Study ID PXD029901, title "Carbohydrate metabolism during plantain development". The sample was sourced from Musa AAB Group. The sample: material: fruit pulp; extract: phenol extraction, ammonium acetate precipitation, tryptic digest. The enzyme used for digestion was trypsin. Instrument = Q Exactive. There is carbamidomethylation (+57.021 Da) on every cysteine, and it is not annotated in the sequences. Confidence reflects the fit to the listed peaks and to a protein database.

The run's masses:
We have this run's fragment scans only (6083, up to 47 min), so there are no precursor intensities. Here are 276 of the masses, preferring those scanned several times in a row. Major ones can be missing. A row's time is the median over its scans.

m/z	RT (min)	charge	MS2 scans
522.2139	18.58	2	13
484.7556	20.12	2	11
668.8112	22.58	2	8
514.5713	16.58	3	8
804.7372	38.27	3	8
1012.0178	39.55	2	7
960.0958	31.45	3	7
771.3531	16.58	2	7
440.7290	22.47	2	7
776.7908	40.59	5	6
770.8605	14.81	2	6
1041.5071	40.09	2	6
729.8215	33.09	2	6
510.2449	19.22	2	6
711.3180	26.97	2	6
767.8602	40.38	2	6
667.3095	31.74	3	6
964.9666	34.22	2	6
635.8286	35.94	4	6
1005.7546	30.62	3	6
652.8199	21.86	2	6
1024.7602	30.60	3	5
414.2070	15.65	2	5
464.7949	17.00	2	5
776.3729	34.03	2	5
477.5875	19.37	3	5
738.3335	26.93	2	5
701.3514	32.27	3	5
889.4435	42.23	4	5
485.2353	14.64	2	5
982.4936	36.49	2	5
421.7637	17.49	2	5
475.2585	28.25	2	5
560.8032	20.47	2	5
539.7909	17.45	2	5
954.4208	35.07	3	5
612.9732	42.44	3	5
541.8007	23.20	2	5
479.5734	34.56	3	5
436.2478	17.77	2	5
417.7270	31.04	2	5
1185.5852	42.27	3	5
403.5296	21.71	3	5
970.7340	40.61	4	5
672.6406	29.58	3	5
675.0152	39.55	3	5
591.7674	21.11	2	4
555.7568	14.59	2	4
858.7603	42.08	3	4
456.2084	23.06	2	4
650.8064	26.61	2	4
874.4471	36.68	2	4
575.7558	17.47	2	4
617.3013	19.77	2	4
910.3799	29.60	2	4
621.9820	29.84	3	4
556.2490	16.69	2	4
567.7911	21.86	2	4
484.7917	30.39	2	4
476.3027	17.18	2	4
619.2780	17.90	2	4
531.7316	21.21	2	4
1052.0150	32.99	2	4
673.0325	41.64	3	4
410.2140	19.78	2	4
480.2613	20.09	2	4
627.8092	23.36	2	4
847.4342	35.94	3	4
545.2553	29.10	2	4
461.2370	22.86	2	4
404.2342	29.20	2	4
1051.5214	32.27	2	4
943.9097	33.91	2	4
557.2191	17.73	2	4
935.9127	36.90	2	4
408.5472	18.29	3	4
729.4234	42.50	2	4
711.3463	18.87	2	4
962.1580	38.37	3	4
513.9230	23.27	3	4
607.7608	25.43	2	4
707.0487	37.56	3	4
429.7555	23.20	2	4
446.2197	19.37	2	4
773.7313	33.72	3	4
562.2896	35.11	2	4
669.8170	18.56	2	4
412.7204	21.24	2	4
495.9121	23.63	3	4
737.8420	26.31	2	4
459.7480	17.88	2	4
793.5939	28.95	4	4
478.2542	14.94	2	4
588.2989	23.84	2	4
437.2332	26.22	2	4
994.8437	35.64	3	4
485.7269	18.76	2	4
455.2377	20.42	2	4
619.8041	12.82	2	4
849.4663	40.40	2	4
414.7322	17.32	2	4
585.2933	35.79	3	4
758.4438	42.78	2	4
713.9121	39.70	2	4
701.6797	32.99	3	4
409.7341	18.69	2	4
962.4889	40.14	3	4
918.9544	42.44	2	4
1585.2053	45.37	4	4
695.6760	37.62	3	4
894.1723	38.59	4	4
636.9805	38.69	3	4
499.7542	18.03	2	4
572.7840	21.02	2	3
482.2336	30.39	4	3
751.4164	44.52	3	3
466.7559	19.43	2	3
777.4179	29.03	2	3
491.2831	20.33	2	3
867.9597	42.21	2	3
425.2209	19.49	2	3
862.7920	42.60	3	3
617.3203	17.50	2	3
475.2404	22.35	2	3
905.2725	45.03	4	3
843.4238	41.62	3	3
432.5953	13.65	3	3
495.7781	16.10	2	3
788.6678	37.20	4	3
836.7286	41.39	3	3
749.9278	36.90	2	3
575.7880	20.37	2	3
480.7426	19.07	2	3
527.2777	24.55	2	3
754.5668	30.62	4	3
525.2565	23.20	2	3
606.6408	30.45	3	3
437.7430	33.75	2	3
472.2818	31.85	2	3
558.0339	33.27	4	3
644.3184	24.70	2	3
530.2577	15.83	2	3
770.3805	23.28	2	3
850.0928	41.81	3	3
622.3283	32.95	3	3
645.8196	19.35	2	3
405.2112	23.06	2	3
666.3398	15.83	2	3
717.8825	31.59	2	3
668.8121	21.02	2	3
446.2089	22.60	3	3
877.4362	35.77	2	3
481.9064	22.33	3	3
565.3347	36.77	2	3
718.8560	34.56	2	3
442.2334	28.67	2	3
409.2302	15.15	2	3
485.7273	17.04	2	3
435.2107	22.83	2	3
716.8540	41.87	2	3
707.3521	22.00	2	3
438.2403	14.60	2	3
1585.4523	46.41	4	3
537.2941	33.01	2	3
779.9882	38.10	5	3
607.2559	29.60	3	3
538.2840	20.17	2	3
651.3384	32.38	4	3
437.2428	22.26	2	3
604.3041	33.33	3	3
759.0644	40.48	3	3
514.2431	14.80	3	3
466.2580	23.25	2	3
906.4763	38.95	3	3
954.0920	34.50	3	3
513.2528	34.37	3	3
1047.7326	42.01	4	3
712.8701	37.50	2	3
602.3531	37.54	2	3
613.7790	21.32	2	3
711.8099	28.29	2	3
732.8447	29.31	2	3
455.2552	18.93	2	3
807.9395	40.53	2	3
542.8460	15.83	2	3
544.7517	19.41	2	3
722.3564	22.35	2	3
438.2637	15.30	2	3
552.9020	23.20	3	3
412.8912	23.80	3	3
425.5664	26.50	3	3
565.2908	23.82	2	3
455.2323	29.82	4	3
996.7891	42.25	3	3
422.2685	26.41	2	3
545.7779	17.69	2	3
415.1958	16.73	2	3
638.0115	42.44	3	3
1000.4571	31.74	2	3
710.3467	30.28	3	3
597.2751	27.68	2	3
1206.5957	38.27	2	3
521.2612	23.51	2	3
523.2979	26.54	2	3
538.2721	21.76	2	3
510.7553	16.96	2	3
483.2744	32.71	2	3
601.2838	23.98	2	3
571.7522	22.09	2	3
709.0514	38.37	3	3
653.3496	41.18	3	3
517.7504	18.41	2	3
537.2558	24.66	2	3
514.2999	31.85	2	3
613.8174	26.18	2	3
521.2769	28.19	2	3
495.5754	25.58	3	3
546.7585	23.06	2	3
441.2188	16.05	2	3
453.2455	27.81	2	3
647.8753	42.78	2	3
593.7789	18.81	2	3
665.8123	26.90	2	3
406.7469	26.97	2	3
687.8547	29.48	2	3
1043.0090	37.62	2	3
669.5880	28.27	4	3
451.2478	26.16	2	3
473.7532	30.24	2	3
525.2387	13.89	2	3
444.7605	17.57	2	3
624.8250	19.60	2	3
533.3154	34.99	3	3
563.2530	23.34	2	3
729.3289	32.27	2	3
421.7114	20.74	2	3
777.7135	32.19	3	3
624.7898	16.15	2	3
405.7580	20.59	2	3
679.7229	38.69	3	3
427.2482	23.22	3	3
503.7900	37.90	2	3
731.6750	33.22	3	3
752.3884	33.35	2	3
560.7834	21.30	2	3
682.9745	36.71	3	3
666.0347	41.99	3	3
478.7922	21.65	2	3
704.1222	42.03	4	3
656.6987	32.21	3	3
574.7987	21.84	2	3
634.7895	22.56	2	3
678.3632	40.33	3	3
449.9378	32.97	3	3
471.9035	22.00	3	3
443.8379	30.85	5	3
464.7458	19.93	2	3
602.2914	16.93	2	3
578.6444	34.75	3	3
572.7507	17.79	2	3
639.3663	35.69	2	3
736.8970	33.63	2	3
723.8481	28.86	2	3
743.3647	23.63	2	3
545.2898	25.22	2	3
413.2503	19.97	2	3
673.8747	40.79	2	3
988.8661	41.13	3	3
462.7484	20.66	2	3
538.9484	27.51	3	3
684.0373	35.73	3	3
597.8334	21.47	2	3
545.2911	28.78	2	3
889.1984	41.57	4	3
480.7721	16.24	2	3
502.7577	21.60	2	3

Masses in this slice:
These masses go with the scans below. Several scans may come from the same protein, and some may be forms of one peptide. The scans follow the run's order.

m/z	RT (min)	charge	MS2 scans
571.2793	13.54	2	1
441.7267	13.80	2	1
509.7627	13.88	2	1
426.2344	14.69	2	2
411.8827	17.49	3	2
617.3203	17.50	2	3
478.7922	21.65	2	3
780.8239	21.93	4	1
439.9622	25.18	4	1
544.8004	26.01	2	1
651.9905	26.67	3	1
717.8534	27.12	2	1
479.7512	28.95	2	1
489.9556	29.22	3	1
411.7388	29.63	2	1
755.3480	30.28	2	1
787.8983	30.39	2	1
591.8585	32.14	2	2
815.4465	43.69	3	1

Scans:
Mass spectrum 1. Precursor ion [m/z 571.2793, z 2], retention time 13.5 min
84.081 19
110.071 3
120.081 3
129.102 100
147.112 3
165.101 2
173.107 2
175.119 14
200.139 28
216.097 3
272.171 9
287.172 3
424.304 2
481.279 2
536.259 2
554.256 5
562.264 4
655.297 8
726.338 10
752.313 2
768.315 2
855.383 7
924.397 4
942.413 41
Shortlist: {"AKSEATSYER": "99%"}
Annotated peaks:
K-NH3 immonium	84.081
y1	175.119
b2	200.139
b3	287.172
y4	554.256
y5	655.297
y6	726.338
y7	855.383
y8-H2O	924.397
y8	942.413

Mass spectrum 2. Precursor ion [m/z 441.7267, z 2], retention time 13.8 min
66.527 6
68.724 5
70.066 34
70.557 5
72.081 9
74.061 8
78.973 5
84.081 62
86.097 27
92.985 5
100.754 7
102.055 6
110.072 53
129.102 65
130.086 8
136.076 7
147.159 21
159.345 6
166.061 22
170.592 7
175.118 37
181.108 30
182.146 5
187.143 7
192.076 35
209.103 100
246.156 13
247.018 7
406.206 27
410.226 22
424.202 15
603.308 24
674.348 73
Shortlist: {"AHADLEAR": "98%"}
Annotated peaks:
L/I immonium	86.097
E immonium	102.055
H immonium	110.072
y1	175.118
a2	181.108
b2	209.103
y2	246.156
y7++	406.206
y5	603.308
y6	674.348

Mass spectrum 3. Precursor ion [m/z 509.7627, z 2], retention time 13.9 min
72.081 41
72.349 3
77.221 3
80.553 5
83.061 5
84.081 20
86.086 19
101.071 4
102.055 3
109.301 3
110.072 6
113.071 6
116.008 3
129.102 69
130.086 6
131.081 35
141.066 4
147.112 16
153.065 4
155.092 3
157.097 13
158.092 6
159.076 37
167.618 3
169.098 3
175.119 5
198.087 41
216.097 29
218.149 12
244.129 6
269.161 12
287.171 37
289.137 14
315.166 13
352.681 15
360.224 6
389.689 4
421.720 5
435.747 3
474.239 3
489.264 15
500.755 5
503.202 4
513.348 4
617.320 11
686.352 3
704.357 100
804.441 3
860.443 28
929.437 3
Shortlist: {"ASGVSQEAAAK": "99%"}
Annotated peaks:
V immonium	72.081
K-NH3 immonium	84.081
Q immonium	101.071
E immonium	102.055
y1-H2O	129.102
y1-NH3	130.086
a2	131.081
b2-H2O	141.066
y1	147.112
internal-GV	157.097
b2	159.076
b3-H2O	198.087
b3	216.097
y2	218.149
internal-SGV	244.129
a4	287.171
b4	315.166
y7++	352.681
y4	360.224
y9-H2O++	421.720
y10++	474.239
y5	489.264
precursor-H2O++	500.755
y6	617.320
y7-H2O	686.352
y7	704.357
y9	860.443

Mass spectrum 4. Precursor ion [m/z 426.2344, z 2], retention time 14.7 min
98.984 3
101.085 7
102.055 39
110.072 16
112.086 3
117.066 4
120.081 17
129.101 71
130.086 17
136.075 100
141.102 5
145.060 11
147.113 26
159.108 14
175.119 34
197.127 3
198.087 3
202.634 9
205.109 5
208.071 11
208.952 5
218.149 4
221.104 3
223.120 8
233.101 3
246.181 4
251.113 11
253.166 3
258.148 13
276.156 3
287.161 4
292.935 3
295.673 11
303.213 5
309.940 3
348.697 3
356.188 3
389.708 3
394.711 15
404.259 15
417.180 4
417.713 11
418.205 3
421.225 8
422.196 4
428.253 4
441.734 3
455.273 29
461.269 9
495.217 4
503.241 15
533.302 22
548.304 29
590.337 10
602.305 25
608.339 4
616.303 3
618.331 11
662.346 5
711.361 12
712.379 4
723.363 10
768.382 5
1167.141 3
Shortlist: {"KDYNLAK": "65%"}
Annotated peaks:
y1-H2O	129.101
y1-NH3	130.086
Y immonium	136.075
y1	147.113
y2	218.149
y4-NH3	428.253
y5	608.339
b5-H2O	616.303
y6	723.363

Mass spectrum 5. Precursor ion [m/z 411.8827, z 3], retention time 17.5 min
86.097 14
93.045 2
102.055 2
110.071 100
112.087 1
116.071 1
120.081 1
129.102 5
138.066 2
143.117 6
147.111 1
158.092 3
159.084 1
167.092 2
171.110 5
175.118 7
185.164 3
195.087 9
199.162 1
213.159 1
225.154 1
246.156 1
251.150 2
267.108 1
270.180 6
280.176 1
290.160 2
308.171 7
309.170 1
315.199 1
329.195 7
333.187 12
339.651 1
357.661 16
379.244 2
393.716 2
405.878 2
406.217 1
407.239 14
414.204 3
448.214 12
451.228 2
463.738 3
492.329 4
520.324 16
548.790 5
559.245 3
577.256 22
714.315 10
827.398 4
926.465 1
Shortlist: {"HGIVLHEDSAR": "99%"}
Annotated peaks:
L/I immonium	86.097
E immonium	102.055
H immonium	110.071
R-NH3 immonium	112.087
y1-NH3	158.092
a2	167.092
y1	175.118
internal-IV-CO	185.164
b2	195.087
internal-IV	213.159
y2	246.156
internal-LH	251.150
internal-HE	267.108
internal-GIV	270.180
a3	280.176
b3-H2O	290.160
b3	308.171
b6++	329.195
y3	333.187
y6++	357.661
a4	379.244
b7++	393.716
precursor-H2O+++	405.878
b4	407.239
y7++	414.204
y4	448.214
b8++	451.228
y8++	463.738
a5	492.329
b5	520.324
y10++	548.790
y5-H2O	559.245
y5	577.256
y6	714.315
y7	827.398
y8	926.465

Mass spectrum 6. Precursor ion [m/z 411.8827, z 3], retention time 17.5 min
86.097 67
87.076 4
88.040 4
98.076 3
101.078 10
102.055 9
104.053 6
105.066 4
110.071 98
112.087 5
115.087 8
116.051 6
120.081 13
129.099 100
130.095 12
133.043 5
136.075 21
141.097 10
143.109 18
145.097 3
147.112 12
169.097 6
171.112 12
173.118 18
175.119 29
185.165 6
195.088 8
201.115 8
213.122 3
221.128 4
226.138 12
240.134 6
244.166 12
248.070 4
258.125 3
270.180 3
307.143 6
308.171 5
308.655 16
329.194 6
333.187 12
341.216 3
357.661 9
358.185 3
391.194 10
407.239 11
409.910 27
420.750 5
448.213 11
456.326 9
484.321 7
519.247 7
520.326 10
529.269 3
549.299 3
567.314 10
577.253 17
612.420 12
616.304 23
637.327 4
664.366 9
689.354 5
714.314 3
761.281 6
Same precursor as scan 5 and at about the same time. Recurring here: that scan's b5, b6++, y1, y3, y4, y5, y6 and y6++.
Shortlist: {"HGIVLHEDSAR": "99%"}
Annotated peaks:
L/I immonium	86.097
D immonium	88.040
E immonium	102.055
H immonium	110.071
R-NH3 immonium	112.087
y1	175.119
b2	195.088
internal-GIV	270.180
b3	308.171
b6++	329.194
y3	333.187
y6++	357.661
b4	407.239
y4	448.213
b5	520.326
y5	577.253
y6	714.314

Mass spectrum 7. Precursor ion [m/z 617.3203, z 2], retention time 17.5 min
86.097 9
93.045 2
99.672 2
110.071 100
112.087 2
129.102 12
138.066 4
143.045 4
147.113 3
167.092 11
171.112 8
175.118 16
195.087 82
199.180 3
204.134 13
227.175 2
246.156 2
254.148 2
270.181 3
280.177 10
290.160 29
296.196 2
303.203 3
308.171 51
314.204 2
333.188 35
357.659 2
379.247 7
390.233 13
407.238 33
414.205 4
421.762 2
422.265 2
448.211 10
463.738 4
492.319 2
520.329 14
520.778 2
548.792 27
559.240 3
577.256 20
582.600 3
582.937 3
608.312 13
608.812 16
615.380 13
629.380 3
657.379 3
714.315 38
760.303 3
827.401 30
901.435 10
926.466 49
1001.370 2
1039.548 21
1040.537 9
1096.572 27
Same neutral mass as scan 5, in a different charge state and at about the same time. Recurring here: that scan's y5, y6, y6++, y7, y7++, y8, y8++ and y10++.
Shortlist: {"HGIVLHEDSAR": "99%"}
Annotated peaks:
L/I immonium	86.097
H immonium	110.071
R-NH3 immonium	112.087
a2	167.092
internal-GI	171.112
y1	175.118
b2	195.087
y2	246.156
internal-GIV	270.181
a3	280.177
b3-H2O	290.160
b3	308.171
y3	333.188
y6++	357.659
a4	379.247
b4	407.238
y7++	414.205
y4	448.211
y8++	463.738
b5	520.329
y10++	548.792
y5-H2O	559.240
y5	577.256
precursor-H2O++	608.312
precursor-NH3++	608.812
b6	657.379
y6	714.315
y7	827.401
b8	901.435
y8	926.466
y9	1039.548
y10	1096.572

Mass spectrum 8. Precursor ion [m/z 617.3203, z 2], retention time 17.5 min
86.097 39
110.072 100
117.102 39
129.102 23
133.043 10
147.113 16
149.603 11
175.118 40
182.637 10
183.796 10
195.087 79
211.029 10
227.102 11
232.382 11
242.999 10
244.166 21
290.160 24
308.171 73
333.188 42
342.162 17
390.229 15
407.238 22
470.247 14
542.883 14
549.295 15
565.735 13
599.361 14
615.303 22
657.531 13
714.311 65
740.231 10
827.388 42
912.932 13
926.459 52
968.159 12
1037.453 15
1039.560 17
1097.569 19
The same precursor as scan 7 and at about the same time. Shared peaks include scan 7's b3, b4, y1, y3, y6, y7, y8 and y9.
Shortlist: {"HGIVLHEDSAR": "99%"}
Annotated peaks:
L/I immonium	86.097
H immonium	110.072
y1	175.118
b2	195.087
b3-H2O	290.160
b3	308.171
y3	333.188
b4	407.238
y6	714.311
y7	827.388
y8	926.459
y9	1039.560

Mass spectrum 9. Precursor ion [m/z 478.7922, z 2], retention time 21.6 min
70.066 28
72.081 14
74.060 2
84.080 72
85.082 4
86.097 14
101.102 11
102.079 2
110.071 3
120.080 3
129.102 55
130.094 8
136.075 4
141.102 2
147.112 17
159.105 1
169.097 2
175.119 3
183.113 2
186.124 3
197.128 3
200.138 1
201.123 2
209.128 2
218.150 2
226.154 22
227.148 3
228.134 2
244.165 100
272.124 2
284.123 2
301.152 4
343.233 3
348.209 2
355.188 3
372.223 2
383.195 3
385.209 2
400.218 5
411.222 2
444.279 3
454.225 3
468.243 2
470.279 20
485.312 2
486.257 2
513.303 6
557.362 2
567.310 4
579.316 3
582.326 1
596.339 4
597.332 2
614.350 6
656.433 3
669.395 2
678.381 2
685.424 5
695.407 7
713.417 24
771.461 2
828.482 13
Shortlist: {"KGDVITVPK": "99%"}
Annotated peaks:
P immonium	70.066
V immonium	72.081
T immonium	74.060
K-NH3 immonium	84.080
L/I immonium	86.097
y1-H2O	129.102
y1	147.112
b2-NH3	169.097
internal-TV-H2O	183.113
b2	186.124
internal-VP	197.128
internal-TV	201.123
y2-H2O	226.154
y2	244.165
internal-GDV	272.124
b3-NH3	284.123
b3	301.152
y3	343.233
b7-H2O++	348.209
a4	372.223
b4-NH3	383.195
internal-GDVI	385.209
b4	400.218
y4	444.279
precursor-NH3++	470.279
b5	513.303
y5	557.362
b6-H2O	596.339
b6	614.350
y6	656.433
a7	685.424
b7-H2O	695.407
b7	713.417
y7	771.461
y8	828.482

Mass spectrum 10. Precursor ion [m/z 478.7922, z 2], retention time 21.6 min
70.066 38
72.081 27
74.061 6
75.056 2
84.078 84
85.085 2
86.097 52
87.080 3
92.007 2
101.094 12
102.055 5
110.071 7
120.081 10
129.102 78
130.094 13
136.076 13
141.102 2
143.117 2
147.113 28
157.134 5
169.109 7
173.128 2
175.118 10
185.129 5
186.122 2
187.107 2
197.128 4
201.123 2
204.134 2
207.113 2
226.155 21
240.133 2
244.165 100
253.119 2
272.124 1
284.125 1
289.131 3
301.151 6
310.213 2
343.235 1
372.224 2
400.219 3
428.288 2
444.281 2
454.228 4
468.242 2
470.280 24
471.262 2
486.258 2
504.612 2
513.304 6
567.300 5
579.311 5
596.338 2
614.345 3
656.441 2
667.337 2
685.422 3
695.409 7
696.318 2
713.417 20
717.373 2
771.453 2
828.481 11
The same precursor as scan 9 and at about the same time. The peaks in common include scan 9's b7, y1, y2, y3, y4, y6, y7 and y8.
Shortlist: {"KGDVITVPK": "99%"}
Annotated peaks:
P immonium	70.066
V immonium	72.081
T immonium	74.061
L/I immonium	86.097
y1-H2O	129.102
y1	147.113
internal-TV-CO	173.128
b2	186.122
internal-VP	197.128
internal-TV	201.123
y2-H2O	226.155
y2	244.165
internal-GDV	272.124
b3-NH3	284.125
b3	301.151
y3	343.235
a4	372.224
b4	400.219
y4	444.281
precursor-NH3++	470.280
b5	513.304
b6-H2O	596.338
b6	614.345
y6	656.441
a7	685.422
b7-H2O	695.409
b7	713.417
y7	771.453
y8	828.481

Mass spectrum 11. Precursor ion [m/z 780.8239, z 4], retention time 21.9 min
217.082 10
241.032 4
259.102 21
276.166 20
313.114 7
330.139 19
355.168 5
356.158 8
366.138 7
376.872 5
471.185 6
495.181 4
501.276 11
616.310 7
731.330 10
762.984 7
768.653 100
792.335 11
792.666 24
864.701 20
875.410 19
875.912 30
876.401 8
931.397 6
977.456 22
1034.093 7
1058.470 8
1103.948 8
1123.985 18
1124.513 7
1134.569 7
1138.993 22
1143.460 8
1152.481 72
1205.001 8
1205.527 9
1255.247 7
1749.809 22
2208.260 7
Shortlist: {"NSGAAESEAPGSNDDDEKEENDKDDASAPR": "90%"}
Annotated peaks:
internal-ES	217.082
b3	259.102
b4-NH3	313.114
b4	330.139
internal-PGSN	356.158
internal-PGSND	471.185
y5	501.276
y6	616.310
y7	731.330
y21+++	768.653
y22+++	792.335
y22+++ M+1	792.666
y20++	1103.948
y21-H2O++	1143.460
y21++	1152.481

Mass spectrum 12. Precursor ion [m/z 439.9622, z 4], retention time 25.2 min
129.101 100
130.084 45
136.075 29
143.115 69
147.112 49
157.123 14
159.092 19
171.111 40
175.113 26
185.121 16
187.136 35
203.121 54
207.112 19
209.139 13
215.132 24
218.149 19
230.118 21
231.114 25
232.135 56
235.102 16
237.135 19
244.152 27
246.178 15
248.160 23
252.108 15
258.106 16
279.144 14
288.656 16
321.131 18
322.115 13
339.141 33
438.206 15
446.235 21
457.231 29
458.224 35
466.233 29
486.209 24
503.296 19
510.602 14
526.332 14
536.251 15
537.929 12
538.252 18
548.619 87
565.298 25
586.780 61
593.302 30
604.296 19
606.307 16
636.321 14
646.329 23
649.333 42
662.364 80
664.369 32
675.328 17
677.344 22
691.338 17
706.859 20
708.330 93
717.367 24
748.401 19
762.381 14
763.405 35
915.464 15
Shortlist: {"FSNHVPCGGHVVSMTK": "99%"}
Annotated peaks:
y1-H2O	129.101
y1-NH3	130.084
y1	147.112
a2	207.112
y2	248.160
y4	466.233
b4	486.209
y10++	538.252
y5	565.298
y11++	586.780
y12++	636.321
y6	664.369
y9	915.464

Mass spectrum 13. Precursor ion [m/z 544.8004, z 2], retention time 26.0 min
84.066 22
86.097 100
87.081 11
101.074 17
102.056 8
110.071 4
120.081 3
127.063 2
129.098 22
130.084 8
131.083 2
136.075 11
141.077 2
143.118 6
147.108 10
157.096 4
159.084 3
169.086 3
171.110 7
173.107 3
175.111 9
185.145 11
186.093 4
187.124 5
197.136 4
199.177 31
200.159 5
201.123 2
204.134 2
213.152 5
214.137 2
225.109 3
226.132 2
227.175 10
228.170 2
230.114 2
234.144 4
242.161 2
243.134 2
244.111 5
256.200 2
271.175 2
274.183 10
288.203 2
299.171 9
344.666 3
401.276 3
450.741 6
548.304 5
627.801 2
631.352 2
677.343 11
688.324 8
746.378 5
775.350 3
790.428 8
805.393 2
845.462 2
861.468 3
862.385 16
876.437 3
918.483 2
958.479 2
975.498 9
Shortlist: {"IGQLESNLSK": "99%"}
Annotated peaks:
L/I immonium	86.097
y1-NH3	130.084
a2	143.118
b2	171.110
y2	234.144
a3	271.175
b3	299.171
y8-H2O++	450.741
y5	548.304
y6	677.343
y7	790.428
y8	918.483
y9-NH3	958.479
y9	975.498

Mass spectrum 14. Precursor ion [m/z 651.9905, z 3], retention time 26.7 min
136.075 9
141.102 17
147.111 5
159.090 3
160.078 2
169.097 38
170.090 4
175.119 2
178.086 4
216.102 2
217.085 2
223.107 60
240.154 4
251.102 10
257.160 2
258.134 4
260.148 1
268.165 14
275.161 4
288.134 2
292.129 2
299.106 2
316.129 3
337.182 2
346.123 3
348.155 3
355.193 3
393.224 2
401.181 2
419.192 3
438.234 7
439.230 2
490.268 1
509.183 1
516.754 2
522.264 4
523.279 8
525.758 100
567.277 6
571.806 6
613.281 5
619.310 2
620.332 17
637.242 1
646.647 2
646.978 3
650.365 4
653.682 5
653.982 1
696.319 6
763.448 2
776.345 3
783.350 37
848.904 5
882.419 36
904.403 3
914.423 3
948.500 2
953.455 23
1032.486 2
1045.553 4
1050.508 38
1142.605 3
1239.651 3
Shortlist: {"WEGEAAAPPPPGHGQPTVR": "90%"}
Annotated peaks:
W immonium	159.090
y1	175.119
y2-NH3	257.160
a2	288.134
b2	316.129
y10++	523.279
y11++	571.806
y12++	620.332
y9	948.500
y10	1045.553
y11	1142.605
y12	1239.651
Likely also present: SYPAVSEEYQK (2+, m/z 650.81): y1 147.111, b2 251.102, b3 348.155, b4 419.192, y3 438.234, y4 567.277, y5 696.319, y6 783.350, y7 882.419, y8 953.455, y9 1050.508

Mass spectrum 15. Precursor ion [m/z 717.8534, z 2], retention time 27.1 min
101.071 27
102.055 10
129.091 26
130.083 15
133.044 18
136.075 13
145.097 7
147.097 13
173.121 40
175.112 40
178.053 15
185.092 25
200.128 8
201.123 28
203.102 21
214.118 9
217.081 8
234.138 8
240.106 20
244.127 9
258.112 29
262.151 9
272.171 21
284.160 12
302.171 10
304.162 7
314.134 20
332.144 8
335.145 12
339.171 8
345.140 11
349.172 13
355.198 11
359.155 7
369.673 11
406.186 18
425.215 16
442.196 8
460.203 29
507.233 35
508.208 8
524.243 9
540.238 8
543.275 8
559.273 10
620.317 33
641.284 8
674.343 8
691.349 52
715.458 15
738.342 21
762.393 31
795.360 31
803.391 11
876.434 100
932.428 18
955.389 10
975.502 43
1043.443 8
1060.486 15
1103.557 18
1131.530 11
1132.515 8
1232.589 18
Shortlist: {"TTEQVNAALTACR": "99%"}
Annotated peaks:
Q immonium	101.071
E immonium	102.055
C(cam) immonium	133.044
b2-H2O	185.092
b2	203.102
internal-VN	214.118
b3-H2O	314.134
b3	332.144
y2	335.145
internal-TEQ	359.155
y3	406.186
b4-H2O	442.196
b4	460.203
y4	507.233
y10-H2O++	543.275
b5	559.273
y5	620.317
y6	691.349
y7	762.393
y8	876.434
y9	975.502
y10	1103.557
y11	1232.589

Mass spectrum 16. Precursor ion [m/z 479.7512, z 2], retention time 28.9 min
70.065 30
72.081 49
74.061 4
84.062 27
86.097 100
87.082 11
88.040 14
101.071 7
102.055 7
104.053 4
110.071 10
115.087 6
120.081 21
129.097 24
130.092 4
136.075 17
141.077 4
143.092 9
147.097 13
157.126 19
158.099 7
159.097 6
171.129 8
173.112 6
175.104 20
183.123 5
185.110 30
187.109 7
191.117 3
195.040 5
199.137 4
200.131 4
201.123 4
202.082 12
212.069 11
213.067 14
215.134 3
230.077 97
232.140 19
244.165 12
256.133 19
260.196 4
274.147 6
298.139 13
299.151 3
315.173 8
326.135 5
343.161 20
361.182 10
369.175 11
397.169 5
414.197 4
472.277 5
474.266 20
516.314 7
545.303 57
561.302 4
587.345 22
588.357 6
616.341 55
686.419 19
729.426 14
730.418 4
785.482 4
Shortlist: {"DNLAALEGR": "99%"}
Annotated peaks:
L/I immonium	86.097
a1	88.040
E immonium	102.055
a2	202.082
b2-H2O	212.069
b2	230.077
y2	232.140
b3-NH3	326.135
b3	343.161
y3	361.182
b4-NH3	397.169
b4	414.197
y4	474.266
y5	545.303
y6	616.341
y7	729.426

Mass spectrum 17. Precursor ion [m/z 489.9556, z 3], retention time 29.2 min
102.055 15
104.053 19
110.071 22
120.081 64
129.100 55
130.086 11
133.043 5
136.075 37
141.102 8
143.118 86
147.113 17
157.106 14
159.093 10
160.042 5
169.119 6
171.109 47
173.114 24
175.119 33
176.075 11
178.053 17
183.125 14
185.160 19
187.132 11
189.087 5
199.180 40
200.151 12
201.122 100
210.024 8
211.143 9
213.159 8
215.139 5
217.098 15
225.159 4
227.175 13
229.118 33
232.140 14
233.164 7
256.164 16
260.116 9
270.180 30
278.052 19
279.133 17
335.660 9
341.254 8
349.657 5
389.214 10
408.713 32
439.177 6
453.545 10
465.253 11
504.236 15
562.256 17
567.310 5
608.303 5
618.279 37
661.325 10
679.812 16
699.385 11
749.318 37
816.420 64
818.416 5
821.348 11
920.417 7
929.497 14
Shortlist: {"AVVGVILPGETKER": "90%"}
Annotated peaks:
E immonium	102.055
a2	143.118
y1	175.119
internal-VVG	256.164
b3	270.180
y7++	408.713
y8++	465.253
y7	816.420
y8	929.497

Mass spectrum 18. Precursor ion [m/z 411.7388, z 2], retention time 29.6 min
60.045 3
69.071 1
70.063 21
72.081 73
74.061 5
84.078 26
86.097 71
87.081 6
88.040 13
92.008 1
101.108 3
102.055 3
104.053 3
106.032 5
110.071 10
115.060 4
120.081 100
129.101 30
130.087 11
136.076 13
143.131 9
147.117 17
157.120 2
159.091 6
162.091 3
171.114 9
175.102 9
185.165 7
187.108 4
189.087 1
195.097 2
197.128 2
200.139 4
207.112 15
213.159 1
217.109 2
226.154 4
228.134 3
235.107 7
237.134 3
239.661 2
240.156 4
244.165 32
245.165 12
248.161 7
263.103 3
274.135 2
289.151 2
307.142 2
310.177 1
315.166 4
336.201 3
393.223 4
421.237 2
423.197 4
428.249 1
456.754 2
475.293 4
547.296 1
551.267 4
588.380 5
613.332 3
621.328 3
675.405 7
Shortlist: {"FSINITK": "98%"}
Annotated peaks:
S immonium	60.045
T immonium	74.061
L/I immonium	86.097
K immonium	101.108
F immonium	120.081
y1-H2O	129.101
y1-NH3	130.087
a2	207.112
b2	235.107
y2	248.161
internal-SIN	315.166
internal-SINI	428.249
y4	475.293
y5	588.380
y6	675.405

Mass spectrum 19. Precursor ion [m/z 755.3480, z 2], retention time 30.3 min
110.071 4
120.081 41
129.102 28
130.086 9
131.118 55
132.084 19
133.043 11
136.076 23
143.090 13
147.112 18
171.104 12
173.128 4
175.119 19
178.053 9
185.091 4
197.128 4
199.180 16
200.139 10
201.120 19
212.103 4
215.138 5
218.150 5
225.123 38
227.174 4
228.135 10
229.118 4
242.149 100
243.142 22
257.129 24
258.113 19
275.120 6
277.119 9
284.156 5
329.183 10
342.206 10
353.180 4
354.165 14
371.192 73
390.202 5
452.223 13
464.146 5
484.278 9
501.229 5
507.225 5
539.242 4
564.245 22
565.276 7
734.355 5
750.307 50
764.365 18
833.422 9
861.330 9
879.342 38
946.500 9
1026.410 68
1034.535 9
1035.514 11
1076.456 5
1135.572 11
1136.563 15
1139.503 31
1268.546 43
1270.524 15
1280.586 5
Shortlist: {"LQELFEGEGCEAK": "99%"}
Annotated peaks:
F immonium	120.081
y1-H2O	129.102
y1-NH3	130.086
C(cam) immonium	133.043
y1	147.112
y2-H2O	200.139
y2-NH3	201.120
y2	218.150
b2-NH3	225.123
b2	242.149
internal-FE	277.119
y3-H2O	329.183
b3-H2O	353.180
b3-NH3	354.165
b3	371.192
internal-ELF	390.202
b4	484.278
y4	507.225
y5	564.245
y7	750.307
y8	879.342
y9	1026.410
y10	1139.503
y11	1268.546

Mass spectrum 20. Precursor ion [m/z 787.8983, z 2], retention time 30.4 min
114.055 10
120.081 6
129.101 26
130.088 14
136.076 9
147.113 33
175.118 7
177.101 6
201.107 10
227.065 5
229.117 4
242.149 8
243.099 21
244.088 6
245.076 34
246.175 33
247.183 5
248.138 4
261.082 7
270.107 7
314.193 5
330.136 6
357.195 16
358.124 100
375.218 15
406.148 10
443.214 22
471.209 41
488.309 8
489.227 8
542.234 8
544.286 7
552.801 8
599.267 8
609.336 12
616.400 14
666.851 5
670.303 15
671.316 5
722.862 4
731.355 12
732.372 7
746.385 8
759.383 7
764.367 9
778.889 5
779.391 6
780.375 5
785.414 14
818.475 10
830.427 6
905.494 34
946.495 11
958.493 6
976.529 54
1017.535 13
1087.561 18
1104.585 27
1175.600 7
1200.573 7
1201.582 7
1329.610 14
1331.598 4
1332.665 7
Shortlist: {"[Acetyl]-AEDLQASSDKIEVK": "99%"}
Annotated peaks:
b1	114.055
y1-H2O	129.101
y1-NH3	130.088
y1	147.113
internal-ED-H2O	227.065
internal-DL	229.117
internal-LQ	242.149
b2	243.099
internal-ED	245.076
b3	358.124
y3	375.218
a4	443.214
b4	471.209
y4	488.309
y10-NH3++	544.286
y10++	552.801
b5	599.267
y11++	609.336
y5	616.400
y12++	666.851
b6	670.303
y13-NH3++	722.862
precursor-H2O++	778.889
precursor-NH3++	779.391
y8	905.494
y9	976.529
y10-NH3	1087.561
y10	1104.585
b11	1200.573
b11 M+1	1201.582
b12	1329.610

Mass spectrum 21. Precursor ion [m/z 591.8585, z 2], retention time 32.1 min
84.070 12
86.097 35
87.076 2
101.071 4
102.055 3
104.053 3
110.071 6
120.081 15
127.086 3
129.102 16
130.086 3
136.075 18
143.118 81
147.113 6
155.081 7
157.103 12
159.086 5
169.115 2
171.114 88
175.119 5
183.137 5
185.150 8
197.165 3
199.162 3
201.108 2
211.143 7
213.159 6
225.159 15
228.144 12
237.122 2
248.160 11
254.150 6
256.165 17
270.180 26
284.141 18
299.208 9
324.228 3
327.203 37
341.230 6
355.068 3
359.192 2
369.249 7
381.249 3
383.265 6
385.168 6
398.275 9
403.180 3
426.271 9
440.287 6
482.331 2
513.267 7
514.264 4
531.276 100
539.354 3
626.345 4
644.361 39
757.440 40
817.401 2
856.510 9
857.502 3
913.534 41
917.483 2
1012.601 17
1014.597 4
Compared with scan 17, the neutral mass is about 285.14 Da lighter. Recurring here: scan 17's b3. Shifted by that mass: that scan's y7 to 531.276 (y5 here), y8 to 644.361 (y6 here).
Shortlist: {"AVVGVILPGETK": "99%"}
Annotated peaks:
L/I immonium	86.097
E immonium	102.055
internal-PG-CO	127.086
y1-H2O	129.102
y1-NH3	130.086
a2	143.118
y1	147.113
internal-PG	155.081
b2	171.114
internal-LP	211.143
internal-VI	213.159
y2	248.160
internal-VVG	256.165
b3	270.180
a4	299.208
internal-ILP	324.228
b4	327.203
y3-H2O	359.192
internal-VGVI	369.249
internal-ILPG	381.249
internal-GVIL	383.265
internal-PGET	385.168
a5	398.275
b5	426.271
y5-H2O	513.267
y5	531.276
b6	539.354
y6-H2O	626.345
y6	644.361
y7	757.440
y8	856.510
y9	913.534
y10	1012.601

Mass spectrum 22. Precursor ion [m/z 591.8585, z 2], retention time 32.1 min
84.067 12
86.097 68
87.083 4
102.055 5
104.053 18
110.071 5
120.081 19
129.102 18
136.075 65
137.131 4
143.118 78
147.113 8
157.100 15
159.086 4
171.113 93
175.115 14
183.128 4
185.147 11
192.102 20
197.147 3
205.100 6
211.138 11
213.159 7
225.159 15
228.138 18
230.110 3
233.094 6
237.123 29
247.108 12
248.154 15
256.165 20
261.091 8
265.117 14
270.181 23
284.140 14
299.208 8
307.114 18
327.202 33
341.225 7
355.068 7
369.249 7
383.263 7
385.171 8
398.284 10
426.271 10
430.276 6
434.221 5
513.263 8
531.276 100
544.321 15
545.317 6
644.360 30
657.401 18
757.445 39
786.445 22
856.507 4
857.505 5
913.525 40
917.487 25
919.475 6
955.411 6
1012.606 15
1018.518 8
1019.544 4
Same precursor as scan 21 and at about the same time. The peaks in common include that scan's b5, y1, y5, y6, y7, y8, y9 and y10.
Shortlist: {"AVVGVILPGETK": "99%"}
Annotated peaks:
L/I immonium	86.097
E immonium	102.055
y1-H2O	129.102
a2	143.118
y1	147.113
b2	171.113
internal-VI	213.159
internal-VVG	256.165
b3	270.181
a4	299.208
b4	327.202
internal-VGVI	369.249
internal-GVIL	383.263
internal-PGET	385.171
b5	426.271
y4	434.221
y5-H2O	513.263
y5	531.276
y6	644.360
y7	757.445
y8	856.507
y9	913.525
y10	1012.606
Likely also present: YTMEINALAR (2+, m/z 591.30): b2 265.117, y4 430.276, y5 544.321, y6 657.401, y7 786.445, y8 917.487

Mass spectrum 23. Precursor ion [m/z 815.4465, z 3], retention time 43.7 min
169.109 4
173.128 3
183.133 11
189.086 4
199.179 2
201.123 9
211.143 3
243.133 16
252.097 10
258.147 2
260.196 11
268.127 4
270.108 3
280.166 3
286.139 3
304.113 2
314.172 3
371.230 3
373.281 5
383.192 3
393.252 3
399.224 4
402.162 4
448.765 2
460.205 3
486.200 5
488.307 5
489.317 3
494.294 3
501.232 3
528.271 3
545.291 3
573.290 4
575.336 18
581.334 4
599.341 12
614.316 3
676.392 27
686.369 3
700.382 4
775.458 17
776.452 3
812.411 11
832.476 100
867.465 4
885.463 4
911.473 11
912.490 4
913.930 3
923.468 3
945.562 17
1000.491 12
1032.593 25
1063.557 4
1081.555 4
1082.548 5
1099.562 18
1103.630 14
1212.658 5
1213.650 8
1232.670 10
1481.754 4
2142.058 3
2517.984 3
Shortlist: {"TSPLSLTNADVLEASLGVTSDLLK": "99%"}
Annotated peaks:
internal-LS-CO	173.128
b2	189.086
internal-LS	201.123
internal-PL	211.143
internal-LE	243.133
a3	258.147
y2	260.196
b3-H2O	268.127
b3	286.139
internal-TSD	304.113
internal-LEA	314.172
a4	371.230
y3	373.281
b4	399.224
internal-TNAD	402.162
y4	488.307
y5	575.336
b6-H2O	581.334
b6	599.341
y6	676.392
b7	700.382
y7	775.458
y8	832.476
b9-H2O	867.465
b9	885.463
y9	945.562
b10	1000.491
y10	1032.593
b11-H2O	1081.555
b11-NH3	1082.548
b11	1099.562
y11	1103.630
b12	1212.658
y12	1232.670
b15-H2O	1481.754

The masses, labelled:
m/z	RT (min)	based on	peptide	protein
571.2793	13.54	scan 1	AKSEATSYER	Proteasome subunit alpha type (A0A804IN29)
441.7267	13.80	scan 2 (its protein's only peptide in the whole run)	AHADLEAR	Probable quinone oxidoreductase (A0A8D6ZSR1) (rests on one peptide)
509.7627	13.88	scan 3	ASGVSQEAAAK	(wild Malaysian banana) hypothetical protein (A0A804IH70)
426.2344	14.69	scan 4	KDYNLAK (uncertain)	-
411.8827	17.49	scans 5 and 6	HGIVLHEDSAR	(wild Malaysian banana) hypothetical protein (A0A804IH70)
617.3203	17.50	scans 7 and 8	HGIVLHEDSAR	(wild Malaysian banana) hypothetical protein (A0A804IH70)
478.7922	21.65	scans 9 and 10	KGDVITVPK	(wild Malaysian banana) hypothetical protein (A0A804IH70)
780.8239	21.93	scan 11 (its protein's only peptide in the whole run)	NSGAAESEAPGSNDDDEKEENDKDDASAPR	(wild Malaysian banana) hypothetical protein (A0A804JFS4) (rests on one peptide)
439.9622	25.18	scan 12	FSNHVPCGGHVVSMTK	(wild Malaysian banana) hypothetical protein (A0A804IH70)
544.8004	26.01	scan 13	IGQLESNLSK	(wild Malaysian banana) hypothetical protein (A0A804L8P3)
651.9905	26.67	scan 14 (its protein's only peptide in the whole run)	WEGEAAAPPPPGHGQPTVR	Hydroxyproline-rich glycoprotein family protein (A0A804IA60) (rests on one peptide)
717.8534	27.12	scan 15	TTEQVNAALTACR	PFP-ALPHA
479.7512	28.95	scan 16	DNLAALEGR	(wild Malaysian banana) hypothetical protein (A0A804IH70)
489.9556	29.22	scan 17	AVVGVILPGETKER	(wild Malaysian banana) hypothetical protein (A0A804IH70)
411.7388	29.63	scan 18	FSINITK	(wild Malaysian banana) hypothetical protein (A0A804IH70)
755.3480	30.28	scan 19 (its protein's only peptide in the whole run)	LQELFEGEGCEAK	ribose-5-phosphate isomerase (A0A804K2B0) (rests on one peptide)
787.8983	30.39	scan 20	[Acetyl]-AEDLQASSDKIEVK	(wild Malaysian banana) hypothetical protein (A0A804L8P3)
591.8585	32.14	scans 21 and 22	AVVGVILPGETK	(wild Malaysian banana) hypothetical protein (A0A804IH70)
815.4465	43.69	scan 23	TSPLSLTNADVLEASLGVTSDLLK	(wild Malaysian banana) hypothetical protein (A0A804IH70)

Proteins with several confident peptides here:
- Scans 3, 5, 6, 7, 8, 9, 10, 12, 16, 17, 18, 21, 22 and 23: 9 peptides of (wild Malaysian banana) hypothetical protein (GSMUA_190460.1, A0A804IH70, Musa acuminata). These scans cover residues 56-69, 75-83, 137-147, 174-209, 212-218 and 303-326 of its 343 residues.
- Scans 13 and 20: 2 peptides of (wild Malaysian banana) hypothetical protein (GSMUA_08160.1, A0A804L8P3, Musa acuminata). These scans cover residues 2-15 and 580-589 of its 1447 residues.